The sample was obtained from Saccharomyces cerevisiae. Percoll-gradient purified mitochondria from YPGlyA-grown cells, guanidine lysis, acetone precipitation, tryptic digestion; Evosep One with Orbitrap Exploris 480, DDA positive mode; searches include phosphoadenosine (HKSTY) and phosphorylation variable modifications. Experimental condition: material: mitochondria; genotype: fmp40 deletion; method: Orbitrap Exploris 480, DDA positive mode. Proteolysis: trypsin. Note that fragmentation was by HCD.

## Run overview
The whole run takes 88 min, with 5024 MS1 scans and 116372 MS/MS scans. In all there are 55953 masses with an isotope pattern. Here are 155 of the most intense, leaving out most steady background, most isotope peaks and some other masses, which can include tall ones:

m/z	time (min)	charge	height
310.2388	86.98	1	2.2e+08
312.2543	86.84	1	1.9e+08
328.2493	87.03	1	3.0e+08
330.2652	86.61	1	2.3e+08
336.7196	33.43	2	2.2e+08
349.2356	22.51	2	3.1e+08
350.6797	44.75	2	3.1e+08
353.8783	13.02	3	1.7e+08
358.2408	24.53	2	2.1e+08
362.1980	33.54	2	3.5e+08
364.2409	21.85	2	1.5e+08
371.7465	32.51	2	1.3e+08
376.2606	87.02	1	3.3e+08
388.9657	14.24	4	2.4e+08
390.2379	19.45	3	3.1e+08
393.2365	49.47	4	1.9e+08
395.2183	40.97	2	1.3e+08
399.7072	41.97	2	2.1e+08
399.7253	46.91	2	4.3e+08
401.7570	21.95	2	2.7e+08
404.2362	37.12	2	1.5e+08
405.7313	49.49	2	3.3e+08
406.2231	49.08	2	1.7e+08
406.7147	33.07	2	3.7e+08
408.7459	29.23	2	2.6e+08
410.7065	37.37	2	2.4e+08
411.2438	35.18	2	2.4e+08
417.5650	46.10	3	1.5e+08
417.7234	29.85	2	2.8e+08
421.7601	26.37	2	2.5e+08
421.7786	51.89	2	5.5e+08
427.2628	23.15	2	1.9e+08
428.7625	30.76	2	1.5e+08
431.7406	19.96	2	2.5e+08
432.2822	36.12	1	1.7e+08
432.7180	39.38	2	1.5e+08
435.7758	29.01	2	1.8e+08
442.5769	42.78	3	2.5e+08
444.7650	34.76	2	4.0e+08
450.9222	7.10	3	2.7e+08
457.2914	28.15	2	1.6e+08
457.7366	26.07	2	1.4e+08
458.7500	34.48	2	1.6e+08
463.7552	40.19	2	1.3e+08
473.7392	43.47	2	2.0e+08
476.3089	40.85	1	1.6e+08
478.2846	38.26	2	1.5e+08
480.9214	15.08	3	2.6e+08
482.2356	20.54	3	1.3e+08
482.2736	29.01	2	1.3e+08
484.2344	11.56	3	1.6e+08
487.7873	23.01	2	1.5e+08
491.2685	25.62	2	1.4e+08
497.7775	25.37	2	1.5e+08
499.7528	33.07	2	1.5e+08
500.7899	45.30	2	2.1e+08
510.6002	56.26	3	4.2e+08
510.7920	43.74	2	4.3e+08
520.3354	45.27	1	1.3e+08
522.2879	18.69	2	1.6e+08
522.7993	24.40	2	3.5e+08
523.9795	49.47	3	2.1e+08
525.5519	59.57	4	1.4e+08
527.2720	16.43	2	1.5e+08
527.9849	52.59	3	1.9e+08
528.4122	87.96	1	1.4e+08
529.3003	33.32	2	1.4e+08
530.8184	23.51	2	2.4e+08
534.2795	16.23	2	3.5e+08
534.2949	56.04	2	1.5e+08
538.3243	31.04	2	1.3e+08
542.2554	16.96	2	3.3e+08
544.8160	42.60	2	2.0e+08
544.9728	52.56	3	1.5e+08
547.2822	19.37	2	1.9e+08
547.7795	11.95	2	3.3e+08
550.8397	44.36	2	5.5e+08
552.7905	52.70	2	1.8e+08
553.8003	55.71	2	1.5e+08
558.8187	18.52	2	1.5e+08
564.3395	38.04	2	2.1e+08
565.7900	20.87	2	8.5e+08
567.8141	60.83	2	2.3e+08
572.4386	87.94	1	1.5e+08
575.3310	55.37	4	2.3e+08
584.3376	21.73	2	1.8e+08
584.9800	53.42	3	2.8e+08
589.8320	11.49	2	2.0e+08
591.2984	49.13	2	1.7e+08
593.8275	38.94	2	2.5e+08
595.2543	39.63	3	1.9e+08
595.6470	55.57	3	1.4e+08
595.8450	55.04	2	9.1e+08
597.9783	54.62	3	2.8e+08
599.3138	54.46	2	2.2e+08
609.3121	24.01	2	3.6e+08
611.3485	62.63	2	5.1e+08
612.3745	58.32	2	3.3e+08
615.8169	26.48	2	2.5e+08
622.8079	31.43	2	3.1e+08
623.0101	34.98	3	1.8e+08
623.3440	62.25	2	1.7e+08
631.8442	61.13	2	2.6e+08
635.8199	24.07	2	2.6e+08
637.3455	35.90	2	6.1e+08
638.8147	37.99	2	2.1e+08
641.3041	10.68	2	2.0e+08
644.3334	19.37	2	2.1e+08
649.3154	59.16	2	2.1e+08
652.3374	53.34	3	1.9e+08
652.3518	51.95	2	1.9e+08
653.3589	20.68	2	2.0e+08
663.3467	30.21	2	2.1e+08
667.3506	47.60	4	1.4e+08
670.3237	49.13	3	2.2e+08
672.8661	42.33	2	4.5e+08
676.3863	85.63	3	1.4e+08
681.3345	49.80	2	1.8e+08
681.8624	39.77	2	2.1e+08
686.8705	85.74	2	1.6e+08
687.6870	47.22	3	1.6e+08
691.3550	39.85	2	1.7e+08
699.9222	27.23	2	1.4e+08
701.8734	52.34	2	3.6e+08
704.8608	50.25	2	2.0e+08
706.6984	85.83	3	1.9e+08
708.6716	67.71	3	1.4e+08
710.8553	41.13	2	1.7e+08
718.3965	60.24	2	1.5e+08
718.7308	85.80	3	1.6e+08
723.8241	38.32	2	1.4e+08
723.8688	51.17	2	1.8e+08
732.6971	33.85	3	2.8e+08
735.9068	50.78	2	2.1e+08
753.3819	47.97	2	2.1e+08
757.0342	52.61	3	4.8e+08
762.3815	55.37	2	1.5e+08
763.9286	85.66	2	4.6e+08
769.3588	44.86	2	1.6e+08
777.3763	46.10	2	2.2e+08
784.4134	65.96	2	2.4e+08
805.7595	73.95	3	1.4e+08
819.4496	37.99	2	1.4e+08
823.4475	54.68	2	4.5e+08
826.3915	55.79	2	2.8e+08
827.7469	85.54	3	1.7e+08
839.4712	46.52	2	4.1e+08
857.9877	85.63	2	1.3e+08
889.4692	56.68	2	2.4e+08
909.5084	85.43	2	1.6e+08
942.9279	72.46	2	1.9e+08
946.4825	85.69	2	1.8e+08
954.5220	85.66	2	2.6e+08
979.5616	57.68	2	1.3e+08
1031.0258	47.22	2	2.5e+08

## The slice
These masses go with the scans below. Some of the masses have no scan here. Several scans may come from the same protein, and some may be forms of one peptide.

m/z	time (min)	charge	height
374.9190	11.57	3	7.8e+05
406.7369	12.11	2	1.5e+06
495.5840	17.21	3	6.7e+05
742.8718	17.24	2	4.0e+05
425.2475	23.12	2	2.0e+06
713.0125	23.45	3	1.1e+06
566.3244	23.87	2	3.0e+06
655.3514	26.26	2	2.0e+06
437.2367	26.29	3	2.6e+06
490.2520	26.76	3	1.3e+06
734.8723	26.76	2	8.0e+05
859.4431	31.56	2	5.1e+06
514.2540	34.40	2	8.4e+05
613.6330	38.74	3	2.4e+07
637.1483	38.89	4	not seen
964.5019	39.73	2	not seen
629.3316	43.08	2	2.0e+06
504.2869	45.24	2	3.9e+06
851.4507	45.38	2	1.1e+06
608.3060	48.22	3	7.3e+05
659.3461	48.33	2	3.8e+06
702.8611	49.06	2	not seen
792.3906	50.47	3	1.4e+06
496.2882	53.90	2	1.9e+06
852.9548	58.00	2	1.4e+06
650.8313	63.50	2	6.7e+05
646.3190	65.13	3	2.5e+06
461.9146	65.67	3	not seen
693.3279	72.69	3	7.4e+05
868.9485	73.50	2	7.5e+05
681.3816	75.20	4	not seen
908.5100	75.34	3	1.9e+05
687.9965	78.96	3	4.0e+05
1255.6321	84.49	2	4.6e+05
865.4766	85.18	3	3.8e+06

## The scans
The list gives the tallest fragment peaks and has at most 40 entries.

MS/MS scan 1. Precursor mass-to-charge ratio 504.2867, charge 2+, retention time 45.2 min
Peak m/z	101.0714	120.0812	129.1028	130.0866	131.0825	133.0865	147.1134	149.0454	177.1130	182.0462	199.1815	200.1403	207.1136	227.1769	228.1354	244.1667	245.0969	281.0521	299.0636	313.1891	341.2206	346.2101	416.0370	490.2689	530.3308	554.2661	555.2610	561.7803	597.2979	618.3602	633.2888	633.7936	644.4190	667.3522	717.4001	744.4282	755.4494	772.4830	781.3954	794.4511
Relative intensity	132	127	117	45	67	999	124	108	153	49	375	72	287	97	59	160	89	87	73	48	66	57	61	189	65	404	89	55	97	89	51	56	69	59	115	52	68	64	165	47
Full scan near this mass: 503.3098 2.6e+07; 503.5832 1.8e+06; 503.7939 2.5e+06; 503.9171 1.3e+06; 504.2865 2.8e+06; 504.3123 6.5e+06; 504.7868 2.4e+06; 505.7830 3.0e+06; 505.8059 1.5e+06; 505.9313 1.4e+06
Fragment ions: y1 +K = 147.1134, y4 +PM(+15.99)Y = 554.2661, y5 +L = 667.3522, y6 +N = 781.3954, b2 +LL = 227.1769, b3 +N = 341.2206, y1-H2O = 129.1028, y1-NH3 = 130.0866, y4-CH4SO = 490.2689, y6-CH4SO = 717.4001, a2 = 199.1815
Peptide call: LLNLPM(+15.99)YK - secure
Source protein: Sigma-like sequence protein 1, mitochondrial (SLS1, P42900)

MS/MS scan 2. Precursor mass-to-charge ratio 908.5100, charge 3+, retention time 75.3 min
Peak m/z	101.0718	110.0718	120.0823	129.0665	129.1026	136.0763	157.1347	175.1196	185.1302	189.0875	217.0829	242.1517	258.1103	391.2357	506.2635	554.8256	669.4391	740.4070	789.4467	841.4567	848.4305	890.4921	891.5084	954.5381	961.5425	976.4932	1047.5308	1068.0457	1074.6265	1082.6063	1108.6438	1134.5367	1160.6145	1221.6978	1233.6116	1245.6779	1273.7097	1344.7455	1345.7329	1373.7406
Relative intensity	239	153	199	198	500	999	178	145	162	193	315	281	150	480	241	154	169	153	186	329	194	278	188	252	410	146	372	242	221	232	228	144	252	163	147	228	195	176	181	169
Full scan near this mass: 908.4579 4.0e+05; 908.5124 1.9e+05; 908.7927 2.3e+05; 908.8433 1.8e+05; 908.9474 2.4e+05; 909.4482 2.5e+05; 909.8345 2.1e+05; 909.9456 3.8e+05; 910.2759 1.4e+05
Fragment ions: y1 +R = 175.1196, y6 = 740.4070, y7 +T = 841.4567, y8 +L = 954.5381, y9 +Q = 1082.6063, y10 +Y = 1245.6779, y11 +Q = 1373.7406, b6 = 669.4391, b10 = 1108.6438, b10^2+ = 554.8256, b11 +I = 1221.6978, internal-YQLT = 506.2635, imm Q = 101.0718, imm H = 110.0718, imm Y = 136.0763
Peptide call: KINISLPDNLIQQYQLTDVLTHR picked at isotope +1 - probable
Source protein: Sigma-like sequence protein 1, mitochondrial (SLS1, P42900)

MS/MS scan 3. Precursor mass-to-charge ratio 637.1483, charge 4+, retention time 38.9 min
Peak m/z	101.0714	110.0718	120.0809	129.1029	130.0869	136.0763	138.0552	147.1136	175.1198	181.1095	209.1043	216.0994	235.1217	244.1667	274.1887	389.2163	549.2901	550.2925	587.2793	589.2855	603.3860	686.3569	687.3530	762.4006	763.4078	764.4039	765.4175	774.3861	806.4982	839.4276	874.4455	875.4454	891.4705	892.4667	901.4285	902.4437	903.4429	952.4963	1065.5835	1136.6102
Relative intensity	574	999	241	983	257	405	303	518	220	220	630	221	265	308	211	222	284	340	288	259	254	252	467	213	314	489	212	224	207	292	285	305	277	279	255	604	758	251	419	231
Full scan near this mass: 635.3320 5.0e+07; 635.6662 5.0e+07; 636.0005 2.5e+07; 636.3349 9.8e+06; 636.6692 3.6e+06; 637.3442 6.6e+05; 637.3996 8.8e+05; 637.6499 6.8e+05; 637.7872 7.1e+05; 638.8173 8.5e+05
Fragment ions: y1 +K = 147.1136, y5 = 603.3860, y22^3+ = 806.4982, y1-H2O = 129.1029, y1-NH3 = 130.0869, imm Q = 101.0714, imm F = 120.0809
Peptide call: KPLIRPTIGKDPVSLAQKPIVFK - uncertain
Source protein: ATP-dependent permease MDL1, mitochondrial (MDL1, P33310), if the peptide is right

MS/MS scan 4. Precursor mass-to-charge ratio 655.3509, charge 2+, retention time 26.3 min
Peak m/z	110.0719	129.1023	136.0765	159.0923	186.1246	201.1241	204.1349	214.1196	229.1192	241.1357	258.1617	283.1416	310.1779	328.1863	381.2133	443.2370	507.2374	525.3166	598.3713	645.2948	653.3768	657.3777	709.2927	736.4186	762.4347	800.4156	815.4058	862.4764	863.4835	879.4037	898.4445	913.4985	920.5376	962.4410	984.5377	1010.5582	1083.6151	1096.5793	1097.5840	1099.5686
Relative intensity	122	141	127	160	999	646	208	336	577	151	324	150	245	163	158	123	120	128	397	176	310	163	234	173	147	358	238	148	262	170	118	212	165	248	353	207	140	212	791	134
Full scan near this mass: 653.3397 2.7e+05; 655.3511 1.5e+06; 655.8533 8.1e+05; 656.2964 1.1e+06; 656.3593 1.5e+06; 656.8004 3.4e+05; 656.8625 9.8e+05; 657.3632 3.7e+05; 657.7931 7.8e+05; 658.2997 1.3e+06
Fragment ions: y5 = 598.3713, y6^2+ +Y = 381.2133, y7 +T = 862.4764, y9 +SF = 1096.5793, b2 +NV = 214.1196, y1-H2O = 129.1023, b3-H2O = 283.1416, a2 = 186.1246, imm Y = 136.0765
Peptide call: NVSFTYPTRPK - probable
Source protein: ATP-dependent permease MDL1, mitochondrial (MDL1, P33310)

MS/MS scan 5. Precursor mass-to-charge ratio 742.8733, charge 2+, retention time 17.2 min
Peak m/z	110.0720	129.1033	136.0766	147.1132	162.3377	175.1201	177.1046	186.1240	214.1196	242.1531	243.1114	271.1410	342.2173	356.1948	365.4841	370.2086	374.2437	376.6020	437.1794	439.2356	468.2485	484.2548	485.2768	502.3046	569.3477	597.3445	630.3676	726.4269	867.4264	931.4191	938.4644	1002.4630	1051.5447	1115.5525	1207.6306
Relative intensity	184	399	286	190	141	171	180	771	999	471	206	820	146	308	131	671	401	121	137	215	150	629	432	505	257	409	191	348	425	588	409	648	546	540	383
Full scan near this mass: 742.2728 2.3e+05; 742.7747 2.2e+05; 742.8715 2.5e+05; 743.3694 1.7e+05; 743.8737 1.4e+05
Fragment ions: y1 +R = 175.1201, y3 +M(+15.99)D = 437.1794, y8 = 931.4191, b2 +NV = 214.1196, b3 +G = 271.1410, b4 +V = 370.2086, y12-CH4SO = 1207.6306, a2 = 186.1240, a4 = 342.2173, internal-LAG = 242.1531, internal-AGN = 243.1114, internal-LAGN = 356.1948, imm H = 110.0720
Peptide call: NVGVLAGNSVHM(+15.99)DR - probable
Source protein: Oligoribonuclease, mitochondrial (REX2, P54964)

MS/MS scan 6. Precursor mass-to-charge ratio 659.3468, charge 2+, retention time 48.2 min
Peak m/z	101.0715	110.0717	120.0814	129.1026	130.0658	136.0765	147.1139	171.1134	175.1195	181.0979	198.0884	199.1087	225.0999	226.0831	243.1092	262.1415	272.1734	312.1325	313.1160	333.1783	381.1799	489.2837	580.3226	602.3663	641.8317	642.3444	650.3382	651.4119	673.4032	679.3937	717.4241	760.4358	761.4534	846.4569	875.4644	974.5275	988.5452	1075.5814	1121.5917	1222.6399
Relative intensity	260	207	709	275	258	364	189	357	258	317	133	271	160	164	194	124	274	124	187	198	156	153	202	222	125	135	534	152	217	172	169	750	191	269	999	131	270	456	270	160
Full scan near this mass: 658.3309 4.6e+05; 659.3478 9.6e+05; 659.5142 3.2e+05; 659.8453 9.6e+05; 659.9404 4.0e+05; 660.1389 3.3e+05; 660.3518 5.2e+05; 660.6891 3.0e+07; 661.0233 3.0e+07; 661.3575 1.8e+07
Fragment ions: y1 +R = 175.1195, y4 +NSI = 489.2837, y5 +L = 602.3663, y6 +A = 673.4032, y7 +S = 760.4358, y8 +D = 875.4644, y9 +L = 988.5452, y10 +S = 1075.5814, b2 +QN = 243.1092, b2-H2O = 225.0999, b2-NH3 = 226.0831, b3-H2O = 312.1325, b3-NH3 = 313.1160, a1 = 101.0715, parent-H2O^2+ = 650.3382
Peptide call: QNSLDSALNSIR - secure
Source protein: Sigma-like sequence protein 1, mitochondrial (SLS1, P42900)

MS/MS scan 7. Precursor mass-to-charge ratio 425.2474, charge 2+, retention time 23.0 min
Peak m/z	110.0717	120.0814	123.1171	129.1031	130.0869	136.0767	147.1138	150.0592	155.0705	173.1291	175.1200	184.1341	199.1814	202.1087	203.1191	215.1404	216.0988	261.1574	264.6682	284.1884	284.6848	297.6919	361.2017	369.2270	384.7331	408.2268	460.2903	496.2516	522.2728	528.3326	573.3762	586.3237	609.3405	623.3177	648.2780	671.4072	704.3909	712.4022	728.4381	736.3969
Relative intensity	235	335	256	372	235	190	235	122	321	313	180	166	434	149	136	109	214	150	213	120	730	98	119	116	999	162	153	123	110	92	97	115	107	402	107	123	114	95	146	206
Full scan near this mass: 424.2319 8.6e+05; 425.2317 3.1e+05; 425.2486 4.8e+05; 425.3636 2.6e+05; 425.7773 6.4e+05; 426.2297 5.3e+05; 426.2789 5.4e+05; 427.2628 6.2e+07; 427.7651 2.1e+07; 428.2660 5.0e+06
Fragment ions: y1 +K = 147.1138, y2 +N = 261.1574, y3 +F = 408.2268, y4 +N = 522.2728, y5 +T = 623.3177, y6 +L = 736.3969, y1-H2O = 129.1031, y1-NH3 = 130.0869, a2 = 199.1814, imm F = 120.0814
Peptide call: ILTNFNK - secure
Source protein: Sigma-like sequence protein 1, mitochondrial (SLS1, P42900)

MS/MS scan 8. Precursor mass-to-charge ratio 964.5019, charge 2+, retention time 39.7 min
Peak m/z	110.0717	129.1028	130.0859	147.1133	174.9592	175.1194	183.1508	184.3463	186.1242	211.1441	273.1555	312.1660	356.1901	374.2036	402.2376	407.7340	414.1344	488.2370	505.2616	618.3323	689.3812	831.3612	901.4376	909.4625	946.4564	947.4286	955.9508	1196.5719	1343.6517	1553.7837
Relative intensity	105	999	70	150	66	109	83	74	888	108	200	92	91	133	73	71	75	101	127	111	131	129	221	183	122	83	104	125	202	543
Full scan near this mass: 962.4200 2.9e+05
Fragment ions: y1 +K = 147.1133, y4 +QET = 505.2616, y6 +AI = 689.3812, y8 +GY = 909.4625, y11 +SAE = 1196.5719, y12 +F = 1343.6517, y14 +PI = 1553.7837, b4 = 374.2036, y1-H2O = 129.1028, y1-NH3 = 130.0859, y4-NH3 = 488.2370, b4-H2O = 356.1901, internal-SGK = 273.1555
Peptide call: TSGKPIFSAEGYAIQETK picked at isotope +1 - probable
Source protein: Glycerol kinase (GUT1, P32190)

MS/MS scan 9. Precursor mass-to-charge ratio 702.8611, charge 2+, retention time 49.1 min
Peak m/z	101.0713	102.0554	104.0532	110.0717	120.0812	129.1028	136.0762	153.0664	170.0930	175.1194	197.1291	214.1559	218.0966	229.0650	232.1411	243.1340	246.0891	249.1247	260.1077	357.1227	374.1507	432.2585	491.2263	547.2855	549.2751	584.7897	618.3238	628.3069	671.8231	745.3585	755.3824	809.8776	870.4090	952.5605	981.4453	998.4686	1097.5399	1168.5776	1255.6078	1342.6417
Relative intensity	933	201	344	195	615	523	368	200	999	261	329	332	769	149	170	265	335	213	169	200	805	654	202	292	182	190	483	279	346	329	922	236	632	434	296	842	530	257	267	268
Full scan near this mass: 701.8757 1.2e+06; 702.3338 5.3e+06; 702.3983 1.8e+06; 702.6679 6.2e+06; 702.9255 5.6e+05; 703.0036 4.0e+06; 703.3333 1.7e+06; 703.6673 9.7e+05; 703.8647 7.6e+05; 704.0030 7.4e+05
Fragment ions: y1 +R = 175.1194, imm M = 104.0532
Peptide call: SPLSVLAVDGGM(+15.99)SR - uncertain; else KAPSTQNSKSNDK - outside chance
Source protein: Glycerol kinase (GUT1, P32190), if the peptide is right

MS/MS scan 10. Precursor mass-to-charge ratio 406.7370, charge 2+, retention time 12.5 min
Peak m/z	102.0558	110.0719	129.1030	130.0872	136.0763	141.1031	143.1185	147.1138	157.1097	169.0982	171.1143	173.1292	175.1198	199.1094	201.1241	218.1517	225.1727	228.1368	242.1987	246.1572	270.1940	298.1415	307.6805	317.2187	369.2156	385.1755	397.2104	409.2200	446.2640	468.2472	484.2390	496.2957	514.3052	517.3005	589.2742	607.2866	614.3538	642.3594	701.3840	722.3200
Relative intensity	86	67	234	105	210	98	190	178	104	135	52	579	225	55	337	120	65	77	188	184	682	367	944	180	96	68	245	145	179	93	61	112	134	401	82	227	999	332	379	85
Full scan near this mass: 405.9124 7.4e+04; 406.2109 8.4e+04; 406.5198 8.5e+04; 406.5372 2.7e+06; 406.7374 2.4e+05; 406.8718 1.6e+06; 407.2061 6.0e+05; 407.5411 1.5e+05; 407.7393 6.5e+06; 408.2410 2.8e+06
Fragment ions: none made
Peptide call: none found

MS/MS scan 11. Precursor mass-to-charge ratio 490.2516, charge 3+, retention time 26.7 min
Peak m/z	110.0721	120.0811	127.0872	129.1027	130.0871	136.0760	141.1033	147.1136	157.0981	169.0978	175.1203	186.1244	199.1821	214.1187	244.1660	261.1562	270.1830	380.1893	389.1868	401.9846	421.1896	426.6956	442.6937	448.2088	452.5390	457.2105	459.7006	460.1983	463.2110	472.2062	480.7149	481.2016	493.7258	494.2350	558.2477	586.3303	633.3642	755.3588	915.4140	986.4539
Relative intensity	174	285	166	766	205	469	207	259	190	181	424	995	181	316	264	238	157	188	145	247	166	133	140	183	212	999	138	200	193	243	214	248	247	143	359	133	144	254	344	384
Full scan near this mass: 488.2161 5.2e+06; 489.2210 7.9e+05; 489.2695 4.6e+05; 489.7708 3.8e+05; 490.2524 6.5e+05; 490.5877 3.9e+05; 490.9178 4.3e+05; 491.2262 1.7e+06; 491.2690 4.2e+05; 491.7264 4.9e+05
Relative to scan 5, this peptide measures about 16.00 Da lighter. Shared peaks include that scan's b2 and y1. Moved by the same mass: that scan's y3 to 421.1896, y8 to 915.4140.
Fragment ions: y1 +R = 175.1203, y3 +MD = 421.1896, y4 +H = 558.2477, y8 = 915.4140, y9 +A = 986.4539, y9^2+ = 493.7258, b2 +NV = 214.1187, a2 = 186.1244, internal-GVL = 270.1830, imm H = 110.0721
Peptide call: NVGVLAGNSVHMDR - probable
Source protein: Oligoribonuclease, mitochondrial (REX2, P54964)

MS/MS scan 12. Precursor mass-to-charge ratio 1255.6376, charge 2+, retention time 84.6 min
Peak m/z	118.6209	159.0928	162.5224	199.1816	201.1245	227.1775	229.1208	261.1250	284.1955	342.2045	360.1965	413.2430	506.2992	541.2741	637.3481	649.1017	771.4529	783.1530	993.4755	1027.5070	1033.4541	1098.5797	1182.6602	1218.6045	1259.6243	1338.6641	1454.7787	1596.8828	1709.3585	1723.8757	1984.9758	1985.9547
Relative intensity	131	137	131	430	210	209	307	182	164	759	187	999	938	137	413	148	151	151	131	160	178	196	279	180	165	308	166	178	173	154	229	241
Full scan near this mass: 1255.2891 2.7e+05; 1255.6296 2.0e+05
Fragment ions: y9 = 1033.4541, y11 +LL = 1259.6243, y18 = 1984.9758, b2 +DL = 229.1208, b3 +I = 342.2045, b4 +A = 413.2430, a2 = 201.1245
Peptide call: DLIAIPNSELNALLAEQQDEEGK - probable
Source protein: ATP-dependent permease MDL1, mitochondrial (MDL1, P33310)

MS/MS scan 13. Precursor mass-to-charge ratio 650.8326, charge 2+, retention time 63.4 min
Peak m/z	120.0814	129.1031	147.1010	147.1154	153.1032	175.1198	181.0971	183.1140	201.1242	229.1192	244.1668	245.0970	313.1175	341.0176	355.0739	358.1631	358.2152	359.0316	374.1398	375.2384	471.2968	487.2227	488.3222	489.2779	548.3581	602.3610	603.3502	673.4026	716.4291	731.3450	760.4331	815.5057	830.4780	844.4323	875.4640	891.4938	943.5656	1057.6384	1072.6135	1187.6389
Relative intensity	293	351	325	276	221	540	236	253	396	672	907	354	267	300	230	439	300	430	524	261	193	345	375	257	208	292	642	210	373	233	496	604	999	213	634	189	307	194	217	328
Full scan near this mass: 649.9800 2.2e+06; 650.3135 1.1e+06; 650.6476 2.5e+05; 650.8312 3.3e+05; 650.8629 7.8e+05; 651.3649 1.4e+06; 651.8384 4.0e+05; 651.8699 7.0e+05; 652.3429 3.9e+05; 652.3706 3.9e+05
Compared with scan 6, the neutral mass is about 17.03 Da lighter. Recurring here: that scan's y1, y4, y5, y6, y7 and y8.
Fragment ions: y1 +R = 175.1198, y3 +SI = 375.2384, y4 +N = 489.2779, y5 +L = 602.3610, y6 +A = 673.4026, y7 +S = 760.4331, y8 +D = 875.4640, b3 +(-17.03)-QNS = 313.1175, y3-NH3 = 358.2152
Peptide call: (-17.03)-QNSLDSALNSIR - secure
Source protein: Sigma-like sequence protein 1, mitochondrial (SLS1, P42900)
Apparently also in the isolation window: LDELNIDLSLR (2+), giving b2 = 229.1192, b3 = 358.1631, y4 = 488.3222, y5 = 603.3502, y6 = 716.4291, y7 = 830.4780, y8 = 943.5656, y10 = 1187.6389

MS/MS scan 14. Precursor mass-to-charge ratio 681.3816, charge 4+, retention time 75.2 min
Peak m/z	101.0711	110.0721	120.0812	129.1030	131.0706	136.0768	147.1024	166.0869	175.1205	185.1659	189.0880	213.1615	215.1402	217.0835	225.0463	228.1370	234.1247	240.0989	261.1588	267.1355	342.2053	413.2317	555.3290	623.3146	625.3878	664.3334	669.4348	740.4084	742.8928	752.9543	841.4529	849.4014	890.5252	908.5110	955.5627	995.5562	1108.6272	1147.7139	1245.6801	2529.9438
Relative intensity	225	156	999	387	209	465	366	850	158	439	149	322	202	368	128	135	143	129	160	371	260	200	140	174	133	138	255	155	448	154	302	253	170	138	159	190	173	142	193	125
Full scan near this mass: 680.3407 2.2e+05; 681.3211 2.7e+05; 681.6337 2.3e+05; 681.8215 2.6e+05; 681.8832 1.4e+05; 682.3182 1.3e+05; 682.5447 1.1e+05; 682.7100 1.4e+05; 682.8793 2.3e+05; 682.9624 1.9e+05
Fragment ions: y1 +R = 175.1205, y3 +TH = 413.2317, y5 +VL = 625.3878, y6 +D = 740.4084, y7 +T = 841.4529, y10 +YQL = 1245.6801, b6 = 669.4348, b9 +PDN = 995.5562, b10 +L = 1108.6272, y12-NH3^2+ = 742.8928, imm Q = 101.0711, imm H = 110.0721, imm Y = 136.0768
Peptide call: KINISLPDNLIQQYQLTDVLTHR - probable
Source protein: Sigma-like sequence protein 1, mitochondrial (SLS1, P42900)

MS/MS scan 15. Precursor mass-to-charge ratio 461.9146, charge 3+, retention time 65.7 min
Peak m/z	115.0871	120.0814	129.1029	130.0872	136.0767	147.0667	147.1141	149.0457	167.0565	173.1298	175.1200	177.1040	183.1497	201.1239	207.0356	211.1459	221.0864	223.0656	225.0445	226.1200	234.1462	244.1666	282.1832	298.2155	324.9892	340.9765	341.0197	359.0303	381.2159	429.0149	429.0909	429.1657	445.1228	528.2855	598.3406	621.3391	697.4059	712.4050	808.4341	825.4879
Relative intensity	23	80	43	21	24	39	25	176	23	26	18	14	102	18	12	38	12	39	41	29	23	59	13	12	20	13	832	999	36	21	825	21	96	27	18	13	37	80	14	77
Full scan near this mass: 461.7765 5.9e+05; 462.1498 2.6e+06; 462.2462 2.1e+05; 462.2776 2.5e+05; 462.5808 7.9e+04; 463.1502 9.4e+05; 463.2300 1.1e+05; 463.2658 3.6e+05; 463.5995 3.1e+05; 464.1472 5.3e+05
Fragment ions: none made
Peptide call: unknown

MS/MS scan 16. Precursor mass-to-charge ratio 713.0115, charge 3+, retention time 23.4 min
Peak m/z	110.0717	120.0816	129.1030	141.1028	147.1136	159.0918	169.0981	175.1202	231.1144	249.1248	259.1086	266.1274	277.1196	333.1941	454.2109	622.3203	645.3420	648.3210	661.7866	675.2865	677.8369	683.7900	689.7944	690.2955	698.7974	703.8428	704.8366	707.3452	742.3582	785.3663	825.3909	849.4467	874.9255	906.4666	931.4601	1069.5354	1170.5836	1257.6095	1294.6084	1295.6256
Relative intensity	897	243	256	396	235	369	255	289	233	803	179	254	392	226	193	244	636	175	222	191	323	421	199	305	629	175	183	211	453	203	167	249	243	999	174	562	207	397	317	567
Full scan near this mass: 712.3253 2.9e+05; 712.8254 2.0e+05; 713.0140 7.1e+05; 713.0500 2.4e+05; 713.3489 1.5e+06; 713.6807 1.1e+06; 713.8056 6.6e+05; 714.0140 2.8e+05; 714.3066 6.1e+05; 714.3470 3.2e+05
Fragment ions: y1 +K = 147.1136, y2 +W = 333.1941, y11 = 1294.6084, b2 +EF = 277.1196, y1-H2O = 129.1030, b2-H2O = 259.1086, b7-H2O = 825.3909, a2 = 249.1248, parent-NH3^3+ = 707.3452, imm H = 110.0717, imm F = 120.0816, imm W = 159.0918
Peptide call: EFISTHQPDSSSHLTHWK - uncertain
Source protein: Sigma-like sequence protein 1, mitochondrial (SLS1, P42900), if the peptide is right

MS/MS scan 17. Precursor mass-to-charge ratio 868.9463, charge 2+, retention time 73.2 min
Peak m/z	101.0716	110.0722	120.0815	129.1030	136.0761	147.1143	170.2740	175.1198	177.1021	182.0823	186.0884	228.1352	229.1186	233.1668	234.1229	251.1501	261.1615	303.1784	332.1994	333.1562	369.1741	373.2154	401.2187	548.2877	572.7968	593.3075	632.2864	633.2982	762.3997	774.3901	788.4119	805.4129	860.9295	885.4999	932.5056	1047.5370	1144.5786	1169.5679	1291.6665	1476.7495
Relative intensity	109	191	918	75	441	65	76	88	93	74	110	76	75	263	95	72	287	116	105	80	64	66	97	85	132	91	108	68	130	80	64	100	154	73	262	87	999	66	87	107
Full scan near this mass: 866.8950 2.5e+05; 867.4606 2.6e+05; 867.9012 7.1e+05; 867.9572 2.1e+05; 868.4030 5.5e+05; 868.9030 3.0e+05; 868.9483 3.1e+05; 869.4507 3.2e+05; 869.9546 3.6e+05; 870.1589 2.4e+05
Fragment ions: y1 +R = 175.1198, y3 +GA = 303.1784, y7 = 762.3997, y9 +GL = 932.5056, y10 +D = 1047.5370, y11 +P = 1144.5786, y11^2+ = 572.7968, y12 +F = 1291.6665, y14 +AN = 1476.7495, b2 +FL = 261.1615, b3 +A = 332.1994, b5 +NF = 593.3075, a2 = 233.1668, internal-AN = 186.0884, internal-VGA = 228.1352, internal-ANF = 333.1562, imm Q = 101.0716, imm F = 120.0815
Peptide call: FLANFPDGLQTMVGAR - secure
Source protein: ATP-dependent permease MDL1, mitochondrial (MDL1, P33310)

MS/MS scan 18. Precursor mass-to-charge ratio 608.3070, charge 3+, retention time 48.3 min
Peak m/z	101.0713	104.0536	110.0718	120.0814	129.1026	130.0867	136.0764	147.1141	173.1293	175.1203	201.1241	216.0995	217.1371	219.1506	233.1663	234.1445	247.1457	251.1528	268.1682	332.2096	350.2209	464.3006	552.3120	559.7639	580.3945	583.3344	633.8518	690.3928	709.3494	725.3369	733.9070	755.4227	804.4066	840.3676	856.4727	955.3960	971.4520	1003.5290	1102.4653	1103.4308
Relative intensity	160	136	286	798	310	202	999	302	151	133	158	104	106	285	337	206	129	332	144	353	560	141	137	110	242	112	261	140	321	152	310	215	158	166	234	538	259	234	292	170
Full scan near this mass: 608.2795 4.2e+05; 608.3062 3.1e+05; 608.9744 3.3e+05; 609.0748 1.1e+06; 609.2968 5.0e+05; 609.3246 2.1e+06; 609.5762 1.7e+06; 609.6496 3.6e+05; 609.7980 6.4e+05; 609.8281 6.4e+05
Fragment ions: y1 +R = 175.1203, y5 = 583.3344, y7 +TA = 755.4227, y8 +T = 856.4727, y9 +F = 1003.5290, b3-H2O = 268.1682, imm Q = 101.0713, imm M = 104.0536, imm H = 110.0718, imm F = 120.0814
Peptide call: ATIMGMSQFTTASHIAR - probable
Source protein: Glycerol kinase (GUT1, P32190)
Apparently also in the isolation window: IFDDNSYWR (2+), giving y5 = 725.3369, y6 = 840.3676, y7 = 955.3960, y8 = 1102.4653

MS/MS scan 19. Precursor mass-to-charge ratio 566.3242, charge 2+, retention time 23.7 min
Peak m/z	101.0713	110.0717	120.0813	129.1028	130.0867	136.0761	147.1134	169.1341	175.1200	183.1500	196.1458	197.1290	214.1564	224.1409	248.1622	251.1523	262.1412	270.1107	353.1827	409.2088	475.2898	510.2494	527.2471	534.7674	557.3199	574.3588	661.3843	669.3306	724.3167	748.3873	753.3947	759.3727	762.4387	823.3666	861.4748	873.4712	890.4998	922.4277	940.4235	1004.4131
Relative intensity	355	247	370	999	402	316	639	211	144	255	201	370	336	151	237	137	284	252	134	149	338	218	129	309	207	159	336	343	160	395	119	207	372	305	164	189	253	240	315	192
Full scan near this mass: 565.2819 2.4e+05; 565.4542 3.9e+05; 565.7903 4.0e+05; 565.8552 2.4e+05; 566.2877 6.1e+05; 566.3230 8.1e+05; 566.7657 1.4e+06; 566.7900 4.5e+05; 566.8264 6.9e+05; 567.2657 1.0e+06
Fragment ions: y1 +K = 147.1134, y2 +T = 248.1622, y5 +GGL = 475.2898, y6 +V = 574.3588, y8 +TS = 762.4387, y9 +Q = 890.4998, y1-H2O = 129.1028, y1-NH3 = 130.0867, y9-NH3 = 873.4712, b2-H2O = 224.1409, b3-NH3 = 353.1827, b8-H2O = 753.3947, a1 = 101.0713, a2 = 214.1564, parent-H2O^2+ = 557.3199
Peptide call: QLQTSVGGLTK - secure
Source protein: ATP-dependent permease MDL1, mitochondrial (MDL1, P33310)

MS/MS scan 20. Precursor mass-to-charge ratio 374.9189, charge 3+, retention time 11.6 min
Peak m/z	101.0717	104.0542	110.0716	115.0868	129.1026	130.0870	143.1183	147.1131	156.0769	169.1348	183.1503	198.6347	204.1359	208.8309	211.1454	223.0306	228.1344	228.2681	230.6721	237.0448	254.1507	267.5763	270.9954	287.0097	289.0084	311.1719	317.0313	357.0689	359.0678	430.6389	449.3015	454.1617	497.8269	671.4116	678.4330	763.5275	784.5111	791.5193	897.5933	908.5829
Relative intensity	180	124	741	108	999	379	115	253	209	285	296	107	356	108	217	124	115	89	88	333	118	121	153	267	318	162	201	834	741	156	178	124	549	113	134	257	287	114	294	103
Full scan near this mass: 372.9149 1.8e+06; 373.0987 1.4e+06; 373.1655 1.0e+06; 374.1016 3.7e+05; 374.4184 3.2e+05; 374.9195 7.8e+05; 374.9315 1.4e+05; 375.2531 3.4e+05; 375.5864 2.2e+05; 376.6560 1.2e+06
Fragment ions: y1 +K = 147.1131, y2 +G = 204.1359, y7 = 784.5111, y8 +L = 897.5933, y8^2+ = 449.3015, y9^2+ +P = 497.8269, y1-H2O = 129.1026, y1-NH3 = 130.0870, internal-PLIRPT = 678.4330
Peptide call: KPLIRPTIGK - secure
Source protein: ATP-dependent permease MDL1, mitochondrial (MDL1, P33310)

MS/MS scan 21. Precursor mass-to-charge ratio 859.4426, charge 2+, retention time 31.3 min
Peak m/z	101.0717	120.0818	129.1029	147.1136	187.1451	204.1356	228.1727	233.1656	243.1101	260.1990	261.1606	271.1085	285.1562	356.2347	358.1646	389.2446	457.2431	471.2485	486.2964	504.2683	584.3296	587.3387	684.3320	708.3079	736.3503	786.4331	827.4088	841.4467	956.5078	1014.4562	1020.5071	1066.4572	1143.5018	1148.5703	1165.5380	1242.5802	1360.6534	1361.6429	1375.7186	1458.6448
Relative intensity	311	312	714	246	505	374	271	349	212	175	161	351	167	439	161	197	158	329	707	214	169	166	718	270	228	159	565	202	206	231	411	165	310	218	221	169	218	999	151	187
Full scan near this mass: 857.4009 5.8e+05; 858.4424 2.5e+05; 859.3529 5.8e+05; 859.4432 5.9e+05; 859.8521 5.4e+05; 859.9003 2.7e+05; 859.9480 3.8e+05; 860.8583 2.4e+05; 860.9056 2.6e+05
Fragment ions: y1 +K = 147.1136, y2 +L = 260.1990, y3 +E = 389.2446, y4 +P = 486.2964, y5 +T = 587.3387, y7 +AQ = 786.4331, y9 +SM(+15.99) = 1020.5071, y10 +Q = 1148.5703, y12 +NL = 1375.7186, b4 = 457.2431, y1-H2O = 129.1029, y9-CH4SO = 956.5078, a2 = 187.1451, imm Q = 101.0717
Peptide call: TIQNLQSM(+15.99)AQTPELK - probable
Source protein: Oligoribonuclease, mitochondrial (REX2, P54964)

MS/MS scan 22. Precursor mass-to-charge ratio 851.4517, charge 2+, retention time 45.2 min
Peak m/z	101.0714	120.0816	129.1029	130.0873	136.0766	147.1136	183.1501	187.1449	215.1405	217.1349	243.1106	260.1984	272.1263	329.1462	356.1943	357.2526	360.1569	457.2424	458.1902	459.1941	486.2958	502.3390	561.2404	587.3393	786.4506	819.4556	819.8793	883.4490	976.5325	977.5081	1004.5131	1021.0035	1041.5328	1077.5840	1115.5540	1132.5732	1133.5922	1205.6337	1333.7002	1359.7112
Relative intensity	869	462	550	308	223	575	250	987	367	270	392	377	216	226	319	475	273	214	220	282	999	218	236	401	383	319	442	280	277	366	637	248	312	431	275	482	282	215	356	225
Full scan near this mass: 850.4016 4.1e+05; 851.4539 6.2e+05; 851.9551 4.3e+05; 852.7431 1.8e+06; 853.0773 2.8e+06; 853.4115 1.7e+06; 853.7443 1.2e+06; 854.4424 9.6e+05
Relative to scan 21, this peptide measures about 15.98 Da lighter. The peaks in common include that scan's b4, y1, y2, y4 and y5. Moved by the same mass: scan 21's y9 to 1004.5131, y10 to 1132.5732, y12 to 1359.7112.
Fragment ions: y1 +K = 147.1136, y2 +L = 260.1984, y4 +PE = 486.2958, y5 +T = 587.3393, y9 = 1004.5131, y10 +Q = 1132.5732, y12 +NL = 1359.7112, b2 +TI = 215.1405, b4 +QN = 457.2424, b10 = 1115.5540, y1-H2O = 129.1029, y1-NH3 = 130.0873, a2 = 187.1449, internal-QN = 243.1106, internal-IQN = 356.1943, imm Q = 101.0714
Peptide call: TIQNLQSMAQTPELK - secure
Source protein: Oligoribonuclease, mitochondrial (REX2, P54964)

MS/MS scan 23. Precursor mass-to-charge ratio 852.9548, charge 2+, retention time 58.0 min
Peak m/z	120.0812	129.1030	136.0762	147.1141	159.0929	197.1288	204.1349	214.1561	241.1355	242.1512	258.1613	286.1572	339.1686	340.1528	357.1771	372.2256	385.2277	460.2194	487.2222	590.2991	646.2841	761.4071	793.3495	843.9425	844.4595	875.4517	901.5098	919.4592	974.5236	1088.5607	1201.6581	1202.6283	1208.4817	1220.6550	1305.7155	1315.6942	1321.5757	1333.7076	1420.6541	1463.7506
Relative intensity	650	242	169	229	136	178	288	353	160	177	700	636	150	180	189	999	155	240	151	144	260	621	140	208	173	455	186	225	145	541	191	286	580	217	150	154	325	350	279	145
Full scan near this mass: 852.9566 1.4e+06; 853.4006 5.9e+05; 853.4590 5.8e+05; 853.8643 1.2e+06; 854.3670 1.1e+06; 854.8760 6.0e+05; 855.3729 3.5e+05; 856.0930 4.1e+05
Fragment ions: y1 +K = 147.1141, y7 = 761.4071, y8 +N = 875.4517, y9 +V = 974.5236, y10 +N = 1088.5607, y11 +I = 1201.6581, y13 +DF = 1463.7506, b2 +QL = 242.1512, b3 +D = 357.1771, y1-H2O = 129.1030, b3-H2O = 339.1686, b3-NH3 = 340.1528, b4-NH3 = 487.2222, a2 = 214.1561, parent-H2O^2+ = 843.9425, imm F = 120.0812
Peptide call: QLDFINVNPSETSLK - probable
Source protein: Sigma-like sequence protein 1, mitochondrial (SLS1, P42900)

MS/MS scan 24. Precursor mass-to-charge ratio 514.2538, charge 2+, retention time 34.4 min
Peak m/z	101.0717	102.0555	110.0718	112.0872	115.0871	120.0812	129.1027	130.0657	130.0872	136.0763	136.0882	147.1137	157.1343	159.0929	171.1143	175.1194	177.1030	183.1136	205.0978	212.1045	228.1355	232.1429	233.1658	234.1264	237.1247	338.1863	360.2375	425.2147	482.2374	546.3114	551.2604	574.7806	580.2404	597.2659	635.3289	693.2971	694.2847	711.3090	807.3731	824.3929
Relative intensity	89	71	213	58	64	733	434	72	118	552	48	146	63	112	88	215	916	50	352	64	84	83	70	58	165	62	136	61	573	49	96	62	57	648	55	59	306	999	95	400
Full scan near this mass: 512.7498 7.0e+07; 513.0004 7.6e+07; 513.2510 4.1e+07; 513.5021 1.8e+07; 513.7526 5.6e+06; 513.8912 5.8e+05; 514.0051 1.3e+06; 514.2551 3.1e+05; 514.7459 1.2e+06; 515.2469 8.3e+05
Fragment ions: y1 +R = 175.1194, y2 +Y = 338.1863, y3 +S = 425.2147, y4 +G = 482.2374, b2 +GF = 205.0978, y6-NH3 = 693.2971, a2 = 177.1030, internal-LN = 228.1355, imm R-NH3 = 112.0872, imm F = 120.0812, imm Y = 136.0763
Peptide call: GFLNNGSYR - secure
Source protein: Sigma-like sequence protein 1, mitochondrial (SLS1, P42900)

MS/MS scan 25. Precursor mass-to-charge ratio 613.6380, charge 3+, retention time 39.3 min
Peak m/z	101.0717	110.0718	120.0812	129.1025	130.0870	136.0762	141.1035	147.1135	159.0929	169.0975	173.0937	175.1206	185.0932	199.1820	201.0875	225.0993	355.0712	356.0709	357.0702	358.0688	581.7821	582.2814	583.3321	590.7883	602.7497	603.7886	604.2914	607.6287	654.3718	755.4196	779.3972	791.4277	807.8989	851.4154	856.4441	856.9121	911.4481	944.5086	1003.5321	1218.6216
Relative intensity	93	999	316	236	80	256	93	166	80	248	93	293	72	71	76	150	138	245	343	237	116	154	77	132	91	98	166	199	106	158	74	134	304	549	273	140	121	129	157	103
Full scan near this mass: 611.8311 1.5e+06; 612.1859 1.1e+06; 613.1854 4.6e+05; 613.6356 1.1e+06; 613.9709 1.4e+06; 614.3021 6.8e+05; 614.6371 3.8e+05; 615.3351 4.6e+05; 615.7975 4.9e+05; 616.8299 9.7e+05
Against scan 18, the neutral mass is about 15.99 Da heavier. The peaks in common include that scan's y1, y5, y7 and y9.
Fragment ions: y1 +R = 175.1206, y5 = 583.3321, y6 +A = 654.3718, y7 +T = 755.4196, y9 +FT = 1003.5321, y11 +SQ = 1218.6216, b2 +AT = 173.0937, parent-H2O^3+ = 607.6287, imm Q = 101.0717, imm H = 110.0718, imm F = 120.0812
Peptide call: ATIM(+15.99)GMSQFTTASHIAR - uncertain; else ATIMGM(+15.99)SQFTTASHIAR - outside chance
Source protein: Glycerol kinase (GUT1, P32190)

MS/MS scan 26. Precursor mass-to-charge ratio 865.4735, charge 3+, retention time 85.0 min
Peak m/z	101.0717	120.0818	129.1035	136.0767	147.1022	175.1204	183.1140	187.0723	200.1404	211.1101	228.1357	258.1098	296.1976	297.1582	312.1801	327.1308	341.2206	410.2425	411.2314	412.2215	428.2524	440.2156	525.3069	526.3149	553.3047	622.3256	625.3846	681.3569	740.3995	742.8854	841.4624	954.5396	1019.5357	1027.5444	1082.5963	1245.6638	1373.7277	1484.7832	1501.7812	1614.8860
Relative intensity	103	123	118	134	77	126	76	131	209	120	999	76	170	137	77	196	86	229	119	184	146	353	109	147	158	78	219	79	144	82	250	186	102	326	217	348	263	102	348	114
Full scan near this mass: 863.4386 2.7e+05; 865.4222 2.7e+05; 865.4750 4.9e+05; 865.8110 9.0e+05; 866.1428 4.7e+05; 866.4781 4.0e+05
Relative to scan 14, this peptide measures about 128.10 Da lighter. Recurring here: that scan's y1, y5, y6, y7 and y10.
Fragment ions: y1 +R = 175.1204, y2 +H = 312.1801, y4 +LT = 526.3149, y5 +V = 625.3846, y6 +D = 740.3995, y7 +T = 841.4624, y8 +L = 954.5396, y9 +Q = 1082.5963, y10 +Y = 1245.6638, y11 +Q = 1373.7277, y12 +Q = 1501.7812, y13 +I = 1614.8860, y17^2+ = 1027.5444, b2 +IN = 228.1357, b3 +I = 341.2206, b4 +S = 428.2524, y7-H2O^2+ = 412.2215, y12-NH3 = 1484.7832, y12-NH3^2+ = 742.8854, b2-NH3 = 211.1101, b4-H2O = 410.2425, b4-NH3 = 411.2314, a2 = 200.1404, internal-PDN = 327.1308, internal-LPDN = 440.2156, internal-PDNLI = 553.3047, internal-PDNLIQ = 681.3569, imm Q = 101.0717, imm Y = 136.0767
Peptide call: INISLPDNLIQQYQLTDVLTHR - secure
Source protein: Sigma-like sequence protein 1, mitochondrial (SLS1, P42900)

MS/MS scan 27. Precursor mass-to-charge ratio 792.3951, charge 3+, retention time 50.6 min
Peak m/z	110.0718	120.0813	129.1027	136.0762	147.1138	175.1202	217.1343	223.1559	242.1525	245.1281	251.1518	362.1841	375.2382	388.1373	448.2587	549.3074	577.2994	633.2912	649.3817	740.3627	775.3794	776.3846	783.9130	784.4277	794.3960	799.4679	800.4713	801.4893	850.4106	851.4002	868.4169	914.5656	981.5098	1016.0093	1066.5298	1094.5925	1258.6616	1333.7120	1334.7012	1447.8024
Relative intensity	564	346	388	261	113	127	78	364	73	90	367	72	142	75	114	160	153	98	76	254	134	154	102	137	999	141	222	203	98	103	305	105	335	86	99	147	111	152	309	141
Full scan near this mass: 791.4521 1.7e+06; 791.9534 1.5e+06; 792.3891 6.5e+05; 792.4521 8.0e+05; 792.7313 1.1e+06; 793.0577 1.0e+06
Fragment ions: y1 +R = 175.1202, y3 +IS = 375.2382, y5 +SD = 577.2994, y6 +Y = 740.3627, y7 +Q = 868.4169, y8 +I = 981.5098, y9 +I = 1094.5925, b2 +FP = 245.1281, y7-H2O = 850.4106, y7-NH3 = 851.4002, a2 = 217.1343, imm F = 120.0813, imm Y = 136.0762
Peptide call: FPTNTAQDDKYIIQYSDISR - probable
Source protein: Sigma-like sequence protein 1, mitochondrial (SLS1, P42900)

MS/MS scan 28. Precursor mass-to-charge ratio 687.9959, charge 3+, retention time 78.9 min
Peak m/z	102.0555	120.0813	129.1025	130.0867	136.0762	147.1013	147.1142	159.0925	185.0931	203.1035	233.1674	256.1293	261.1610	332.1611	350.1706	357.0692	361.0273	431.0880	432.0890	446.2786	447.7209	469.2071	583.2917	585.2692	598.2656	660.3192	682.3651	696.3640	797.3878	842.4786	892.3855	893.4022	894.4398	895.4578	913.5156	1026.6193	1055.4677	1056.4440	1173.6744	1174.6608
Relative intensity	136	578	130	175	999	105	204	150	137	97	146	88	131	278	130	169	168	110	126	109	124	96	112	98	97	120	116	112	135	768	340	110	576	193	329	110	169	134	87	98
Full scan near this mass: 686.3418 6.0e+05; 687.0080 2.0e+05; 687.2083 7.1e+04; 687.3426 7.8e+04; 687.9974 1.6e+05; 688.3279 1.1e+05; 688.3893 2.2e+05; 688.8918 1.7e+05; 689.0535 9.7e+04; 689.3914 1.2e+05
Fragment ions: y1 +K = 147.1142, y5 = 682.3651, y6 +D = 797.3878, y7 +P = 894.4398, y7^2+ = 447.7209, b4 = 469.2071, b7 +FFE = 892.3855, b8 +Y = 1055.4677, y1-H2O = 129.1025, y1-NH3 = 130.0867, b5-H2O = 598.2656, a1 = 102.0555, a2 = 203.1035, internal-PDLQM = 585.2692, imm F = 120.0813, imm Y = 136.0762
Peptide call: ETHTFFEYLPDLQMYK - probable
Source protein: Sigma-like sequence protein 1, mitochondrial (SLS1, P42900)

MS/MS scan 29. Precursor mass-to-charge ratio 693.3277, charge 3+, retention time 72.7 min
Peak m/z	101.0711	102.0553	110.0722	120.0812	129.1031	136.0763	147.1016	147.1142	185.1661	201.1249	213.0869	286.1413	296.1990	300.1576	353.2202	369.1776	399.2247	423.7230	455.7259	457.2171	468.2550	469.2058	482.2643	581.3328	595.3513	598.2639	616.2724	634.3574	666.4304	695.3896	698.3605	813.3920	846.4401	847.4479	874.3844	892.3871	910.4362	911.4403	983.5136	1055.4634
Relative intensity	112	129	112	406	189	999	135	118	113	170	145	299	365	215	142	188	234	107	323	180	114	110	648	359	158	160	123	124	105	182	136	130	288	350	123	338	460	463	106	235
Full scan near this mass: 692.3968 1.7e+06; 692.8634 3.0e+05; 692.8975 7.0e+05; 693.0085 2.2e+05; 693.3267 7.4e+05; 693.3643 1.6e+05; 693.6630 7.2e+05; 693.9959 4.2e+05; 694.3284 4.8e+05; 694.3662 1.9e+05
Relative to scan 28, this peptide measures about 16.00 Da heavier. Shared peaks include that scan's b4, b7, b8 and y1. Moved by the same mass, divided by the ion's charge: scan 28's y5 to 698.3605, y6 to 813.3920, y7 to 910.4362, y7^2+ to 455.7259.
Fragment ions: y1 +K = 147.1142, y3 +M(+15.99)Y = 457.2171, y5 +LQ = 698.3605, y6 +D = 813.3920, y7 +P = 910.4362, y7^2+ = 455.7259, b4 = 469.2058, b5 +F = 616.2724, b7 +FE = 892.3871, b8 +Y = 1055.4634, y1-H2O = 129.1031, y5-CH4SO = 634.3574, y7-CH4SO = 846.4401, y7-CH4SO^2+ = 423.7230, b2-H2O = 213.0869, b5-H2O = 598.2639, b7-H2O = 874.3844, a1 = 102.0553, imm Q = 101.0711, imm H = 110.0722, imm F = 120.0812, imm Y = 136.0763, y7 isotope = 911.4403
Peptide call: ETHTFFEYLPDLQM(+15.99)YK - secure
Source protein: Sigma-like sequence protein 1, mitochondrial (SLS1, P42900)

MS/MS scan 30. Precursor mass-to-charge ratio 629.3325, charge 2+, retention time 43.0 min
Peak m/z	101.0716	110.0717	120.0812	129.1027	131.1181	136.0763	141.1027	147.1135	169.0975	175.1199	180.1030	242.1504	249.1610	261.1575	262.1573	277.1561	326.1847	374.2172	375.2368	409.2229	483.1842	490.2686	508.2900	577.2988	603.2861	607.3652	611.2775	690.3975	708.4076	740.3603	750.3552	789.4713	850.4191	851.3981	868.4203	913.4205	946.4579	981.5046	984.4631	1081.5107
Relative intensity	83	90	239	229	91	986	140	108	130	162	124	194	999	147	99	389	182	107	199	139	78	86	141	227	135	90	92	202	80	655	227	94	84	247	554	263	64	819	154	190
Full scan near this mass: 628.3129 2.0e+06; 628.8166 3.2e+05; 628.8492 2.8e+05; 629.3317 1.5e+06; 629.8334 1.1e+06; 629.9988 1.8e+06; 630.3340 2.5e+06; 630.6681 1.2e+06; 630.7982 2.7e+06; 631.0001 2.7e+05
Compared with scan 27, the neutral mass is about 1117.51 Da lighter. The peaks in common include that scan's y1, y3, y5, y6, y7 and y8.
Fragment ions: y1 +R = 175.1199, y3 +IS = 375.2368, y4 +D = 490.2686, y5 +S = 577.2988, y6 +Y = 740.3603, y7 +Q = 868.4203, y8 +I = 981.5046, b2 +YI = 277.1561, y7-NH3 = 851.3981, a2 = 249.1610, internal-IQ = 242.1504, imm Q = 101.0716, imm Y = 136.0763
Peptide call: YIIQYSDISR - secure
Source protein: Sigma-like sequence protein 1, mitochondrial (SLS1, P42900)

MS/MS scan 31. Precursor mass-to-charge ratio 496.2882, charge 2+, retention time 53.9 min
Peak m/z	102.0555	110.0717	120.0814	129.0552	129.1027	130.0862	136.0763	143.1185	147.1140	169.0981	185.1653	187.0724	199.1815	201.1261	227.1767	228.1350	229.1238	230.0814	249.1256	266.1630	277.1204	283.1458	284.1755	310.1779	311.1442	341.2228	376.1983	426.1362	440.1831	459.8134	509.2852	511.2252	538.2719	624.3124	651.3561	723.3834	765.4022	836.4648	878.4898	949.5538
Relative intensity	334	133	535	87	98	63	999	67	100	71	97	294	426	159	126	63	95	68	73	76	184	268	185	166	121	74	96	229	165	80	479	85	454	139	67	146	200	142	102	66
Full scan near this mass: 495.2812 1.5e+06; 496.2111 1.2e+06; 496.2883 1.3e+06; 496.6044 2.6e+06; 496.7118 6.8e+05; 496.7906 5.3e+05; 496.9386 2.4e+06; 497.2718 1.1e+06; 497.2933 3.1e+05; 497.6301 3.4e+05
Against scan 1, this peptide measures about 16.00 Da lighter. Shared peaks include that scan's b2, b3 and y1. Moved by the same mass: scan 1's y4 to 538.2719, y5 to 651.3561, y6 to 765.4022.
Fragment ions: y1 +K = 147.1140, y2 +Y = 310.1779, y4 +PM = 538.2719, y5 +L = 651.3561, y6 +N = 765.4022, y7 +L = 878.4898, b2 +LL = 227.1767, b3 +N = 341.2228, y1-H2O = 129.1027, y1-NH3 = 130.0862, a2 = 199.1815, imm Y = 136.0763
Peptide call: LLNLPMYK - secure
Source protein: Sigma-like sequence protein 1, mitochondrial (SLS1, P42900)

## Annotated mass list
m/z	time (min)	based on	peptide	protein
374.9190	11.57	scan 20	KPLIRPTIGK	MDL1
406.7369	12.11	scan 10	unassigned	-
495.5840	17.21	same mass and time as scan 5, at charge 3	NVGVLAGNSVHM(+15.99)DR	REX2
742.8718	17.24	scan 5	NVGVLAGNSVHM(+15.99)DR	REX2
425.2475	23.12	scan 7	ILTNFNK	SLS1
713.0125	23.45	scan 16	EFISTHQPDSSSHLTHWK (uncertain)	SLS1, if the peptide is right
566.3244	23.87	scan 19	QLQTSVGGLTK	MDL1
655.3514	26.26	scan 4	NVSFTYPTRPK	MDL1
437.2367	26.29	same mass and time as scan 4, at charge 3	NVSFTYPTRPK	MDL1
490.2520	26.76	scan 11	NVGVLAGNSVHMDR	REX2
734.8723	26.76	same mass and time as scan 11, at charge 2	NVGVLAGNSVHMDR	REX2
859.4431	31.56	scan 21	TIQNLQSM(+15.99)AQTPELK	REX2
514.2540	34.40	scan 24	GFLNNGSYR	SLS1
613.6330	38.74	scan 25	ATIM(+15.99)GMSQFTTASHIAR (site uncertain)	GUT1
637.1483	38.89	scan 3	KPLIRPTIGKDPVSLAQKPIVFK (uncertain)	MDL1, if the peptide is right
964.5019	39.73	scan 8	TSGKPIFSAEGYAIQETK picked at isotope +1	GUT1
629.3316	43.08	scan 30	YIIQYSDISR	SLS1
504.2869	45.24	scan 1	LLNLPM(+15.99)YK	SLS1
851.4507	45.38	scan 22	TIQNLQSMAQTPELK	REX2
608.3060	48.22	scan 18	ATIMGMSQFTTASHIAR	GUT1
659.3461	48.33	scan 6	QNSLDSALNSIR	SLS1
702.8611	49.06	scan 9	SPLSVLAVDGGM(+15.99)SR (uncertain)	GUT1, if the peptide is right
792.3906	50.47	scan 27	FPTNTAQDDKYIIQYSDISR	SLS1
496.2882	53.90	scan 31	LLNLPMYK	SLS1
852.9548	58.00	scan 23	QLDFINVNPSETSLK	SLS1
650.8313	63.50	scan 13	(-17.03)-QNSLDSALNSIR	SLS1
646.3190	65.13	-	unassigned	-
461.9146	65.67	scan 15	unassigned	-
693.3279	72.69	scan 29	ETHTFFEYLPDLQM(+15.99)YK	SLS1
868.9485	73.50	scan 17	FLANFPDGLQTMVGAR	MDL1
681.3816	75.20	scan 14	KINISLPDNLIQQYQLTDVLTHR	SLS1
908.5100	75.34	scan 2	KINISLPDNLIQQYQLTDVLTHR picked at isotope +1	SLS1
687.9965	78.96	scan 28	ETHTFFEYLPDLQMYK	SLS1
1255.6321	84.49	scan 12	DLIAIPNSELNALLAEQQDEEGK	MDL1
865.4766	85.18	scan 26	INISLPDNLIQQYQLTDVLTHR	SLS1

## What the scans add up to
- Scans 1, 2, 6, 7, 13, 14, 23, 24, 26, 27, 28, 29, 30 and 31: 10 peptides of Sigma-like sequence protein 1, mitochondrial (SLS1, P42900). These scans cover residues 85-96, 198-204, 264-279, 423-430, 563-585 and 591-634 of its 643 residues. Scan 16 may belong here too.
- Scans 4, 12, 17, 19 and 20: 5 peptides of ATP-dependent permease MDL1, mitochondrial (MDL1, P33310). These scans cover residues 283-293, 413-422, 436-446, 555-570 and 659-681 of its 695 residues. Scan 3 may belong here too.
- Scans 5, 11, 21 and 22: 2 peptides of Oligoribonuclease, mitochondrial (REX2, P54964). These scans cover residues 34-48 and 155-168 of its 269 residues.
- Scans 8, 18 and 25: 2 peptides of Glycerol kinase (GUT1, P32190). These scans cover residues 111-128 and 515-531 of its 709 residues. Scan 9 may belong here too.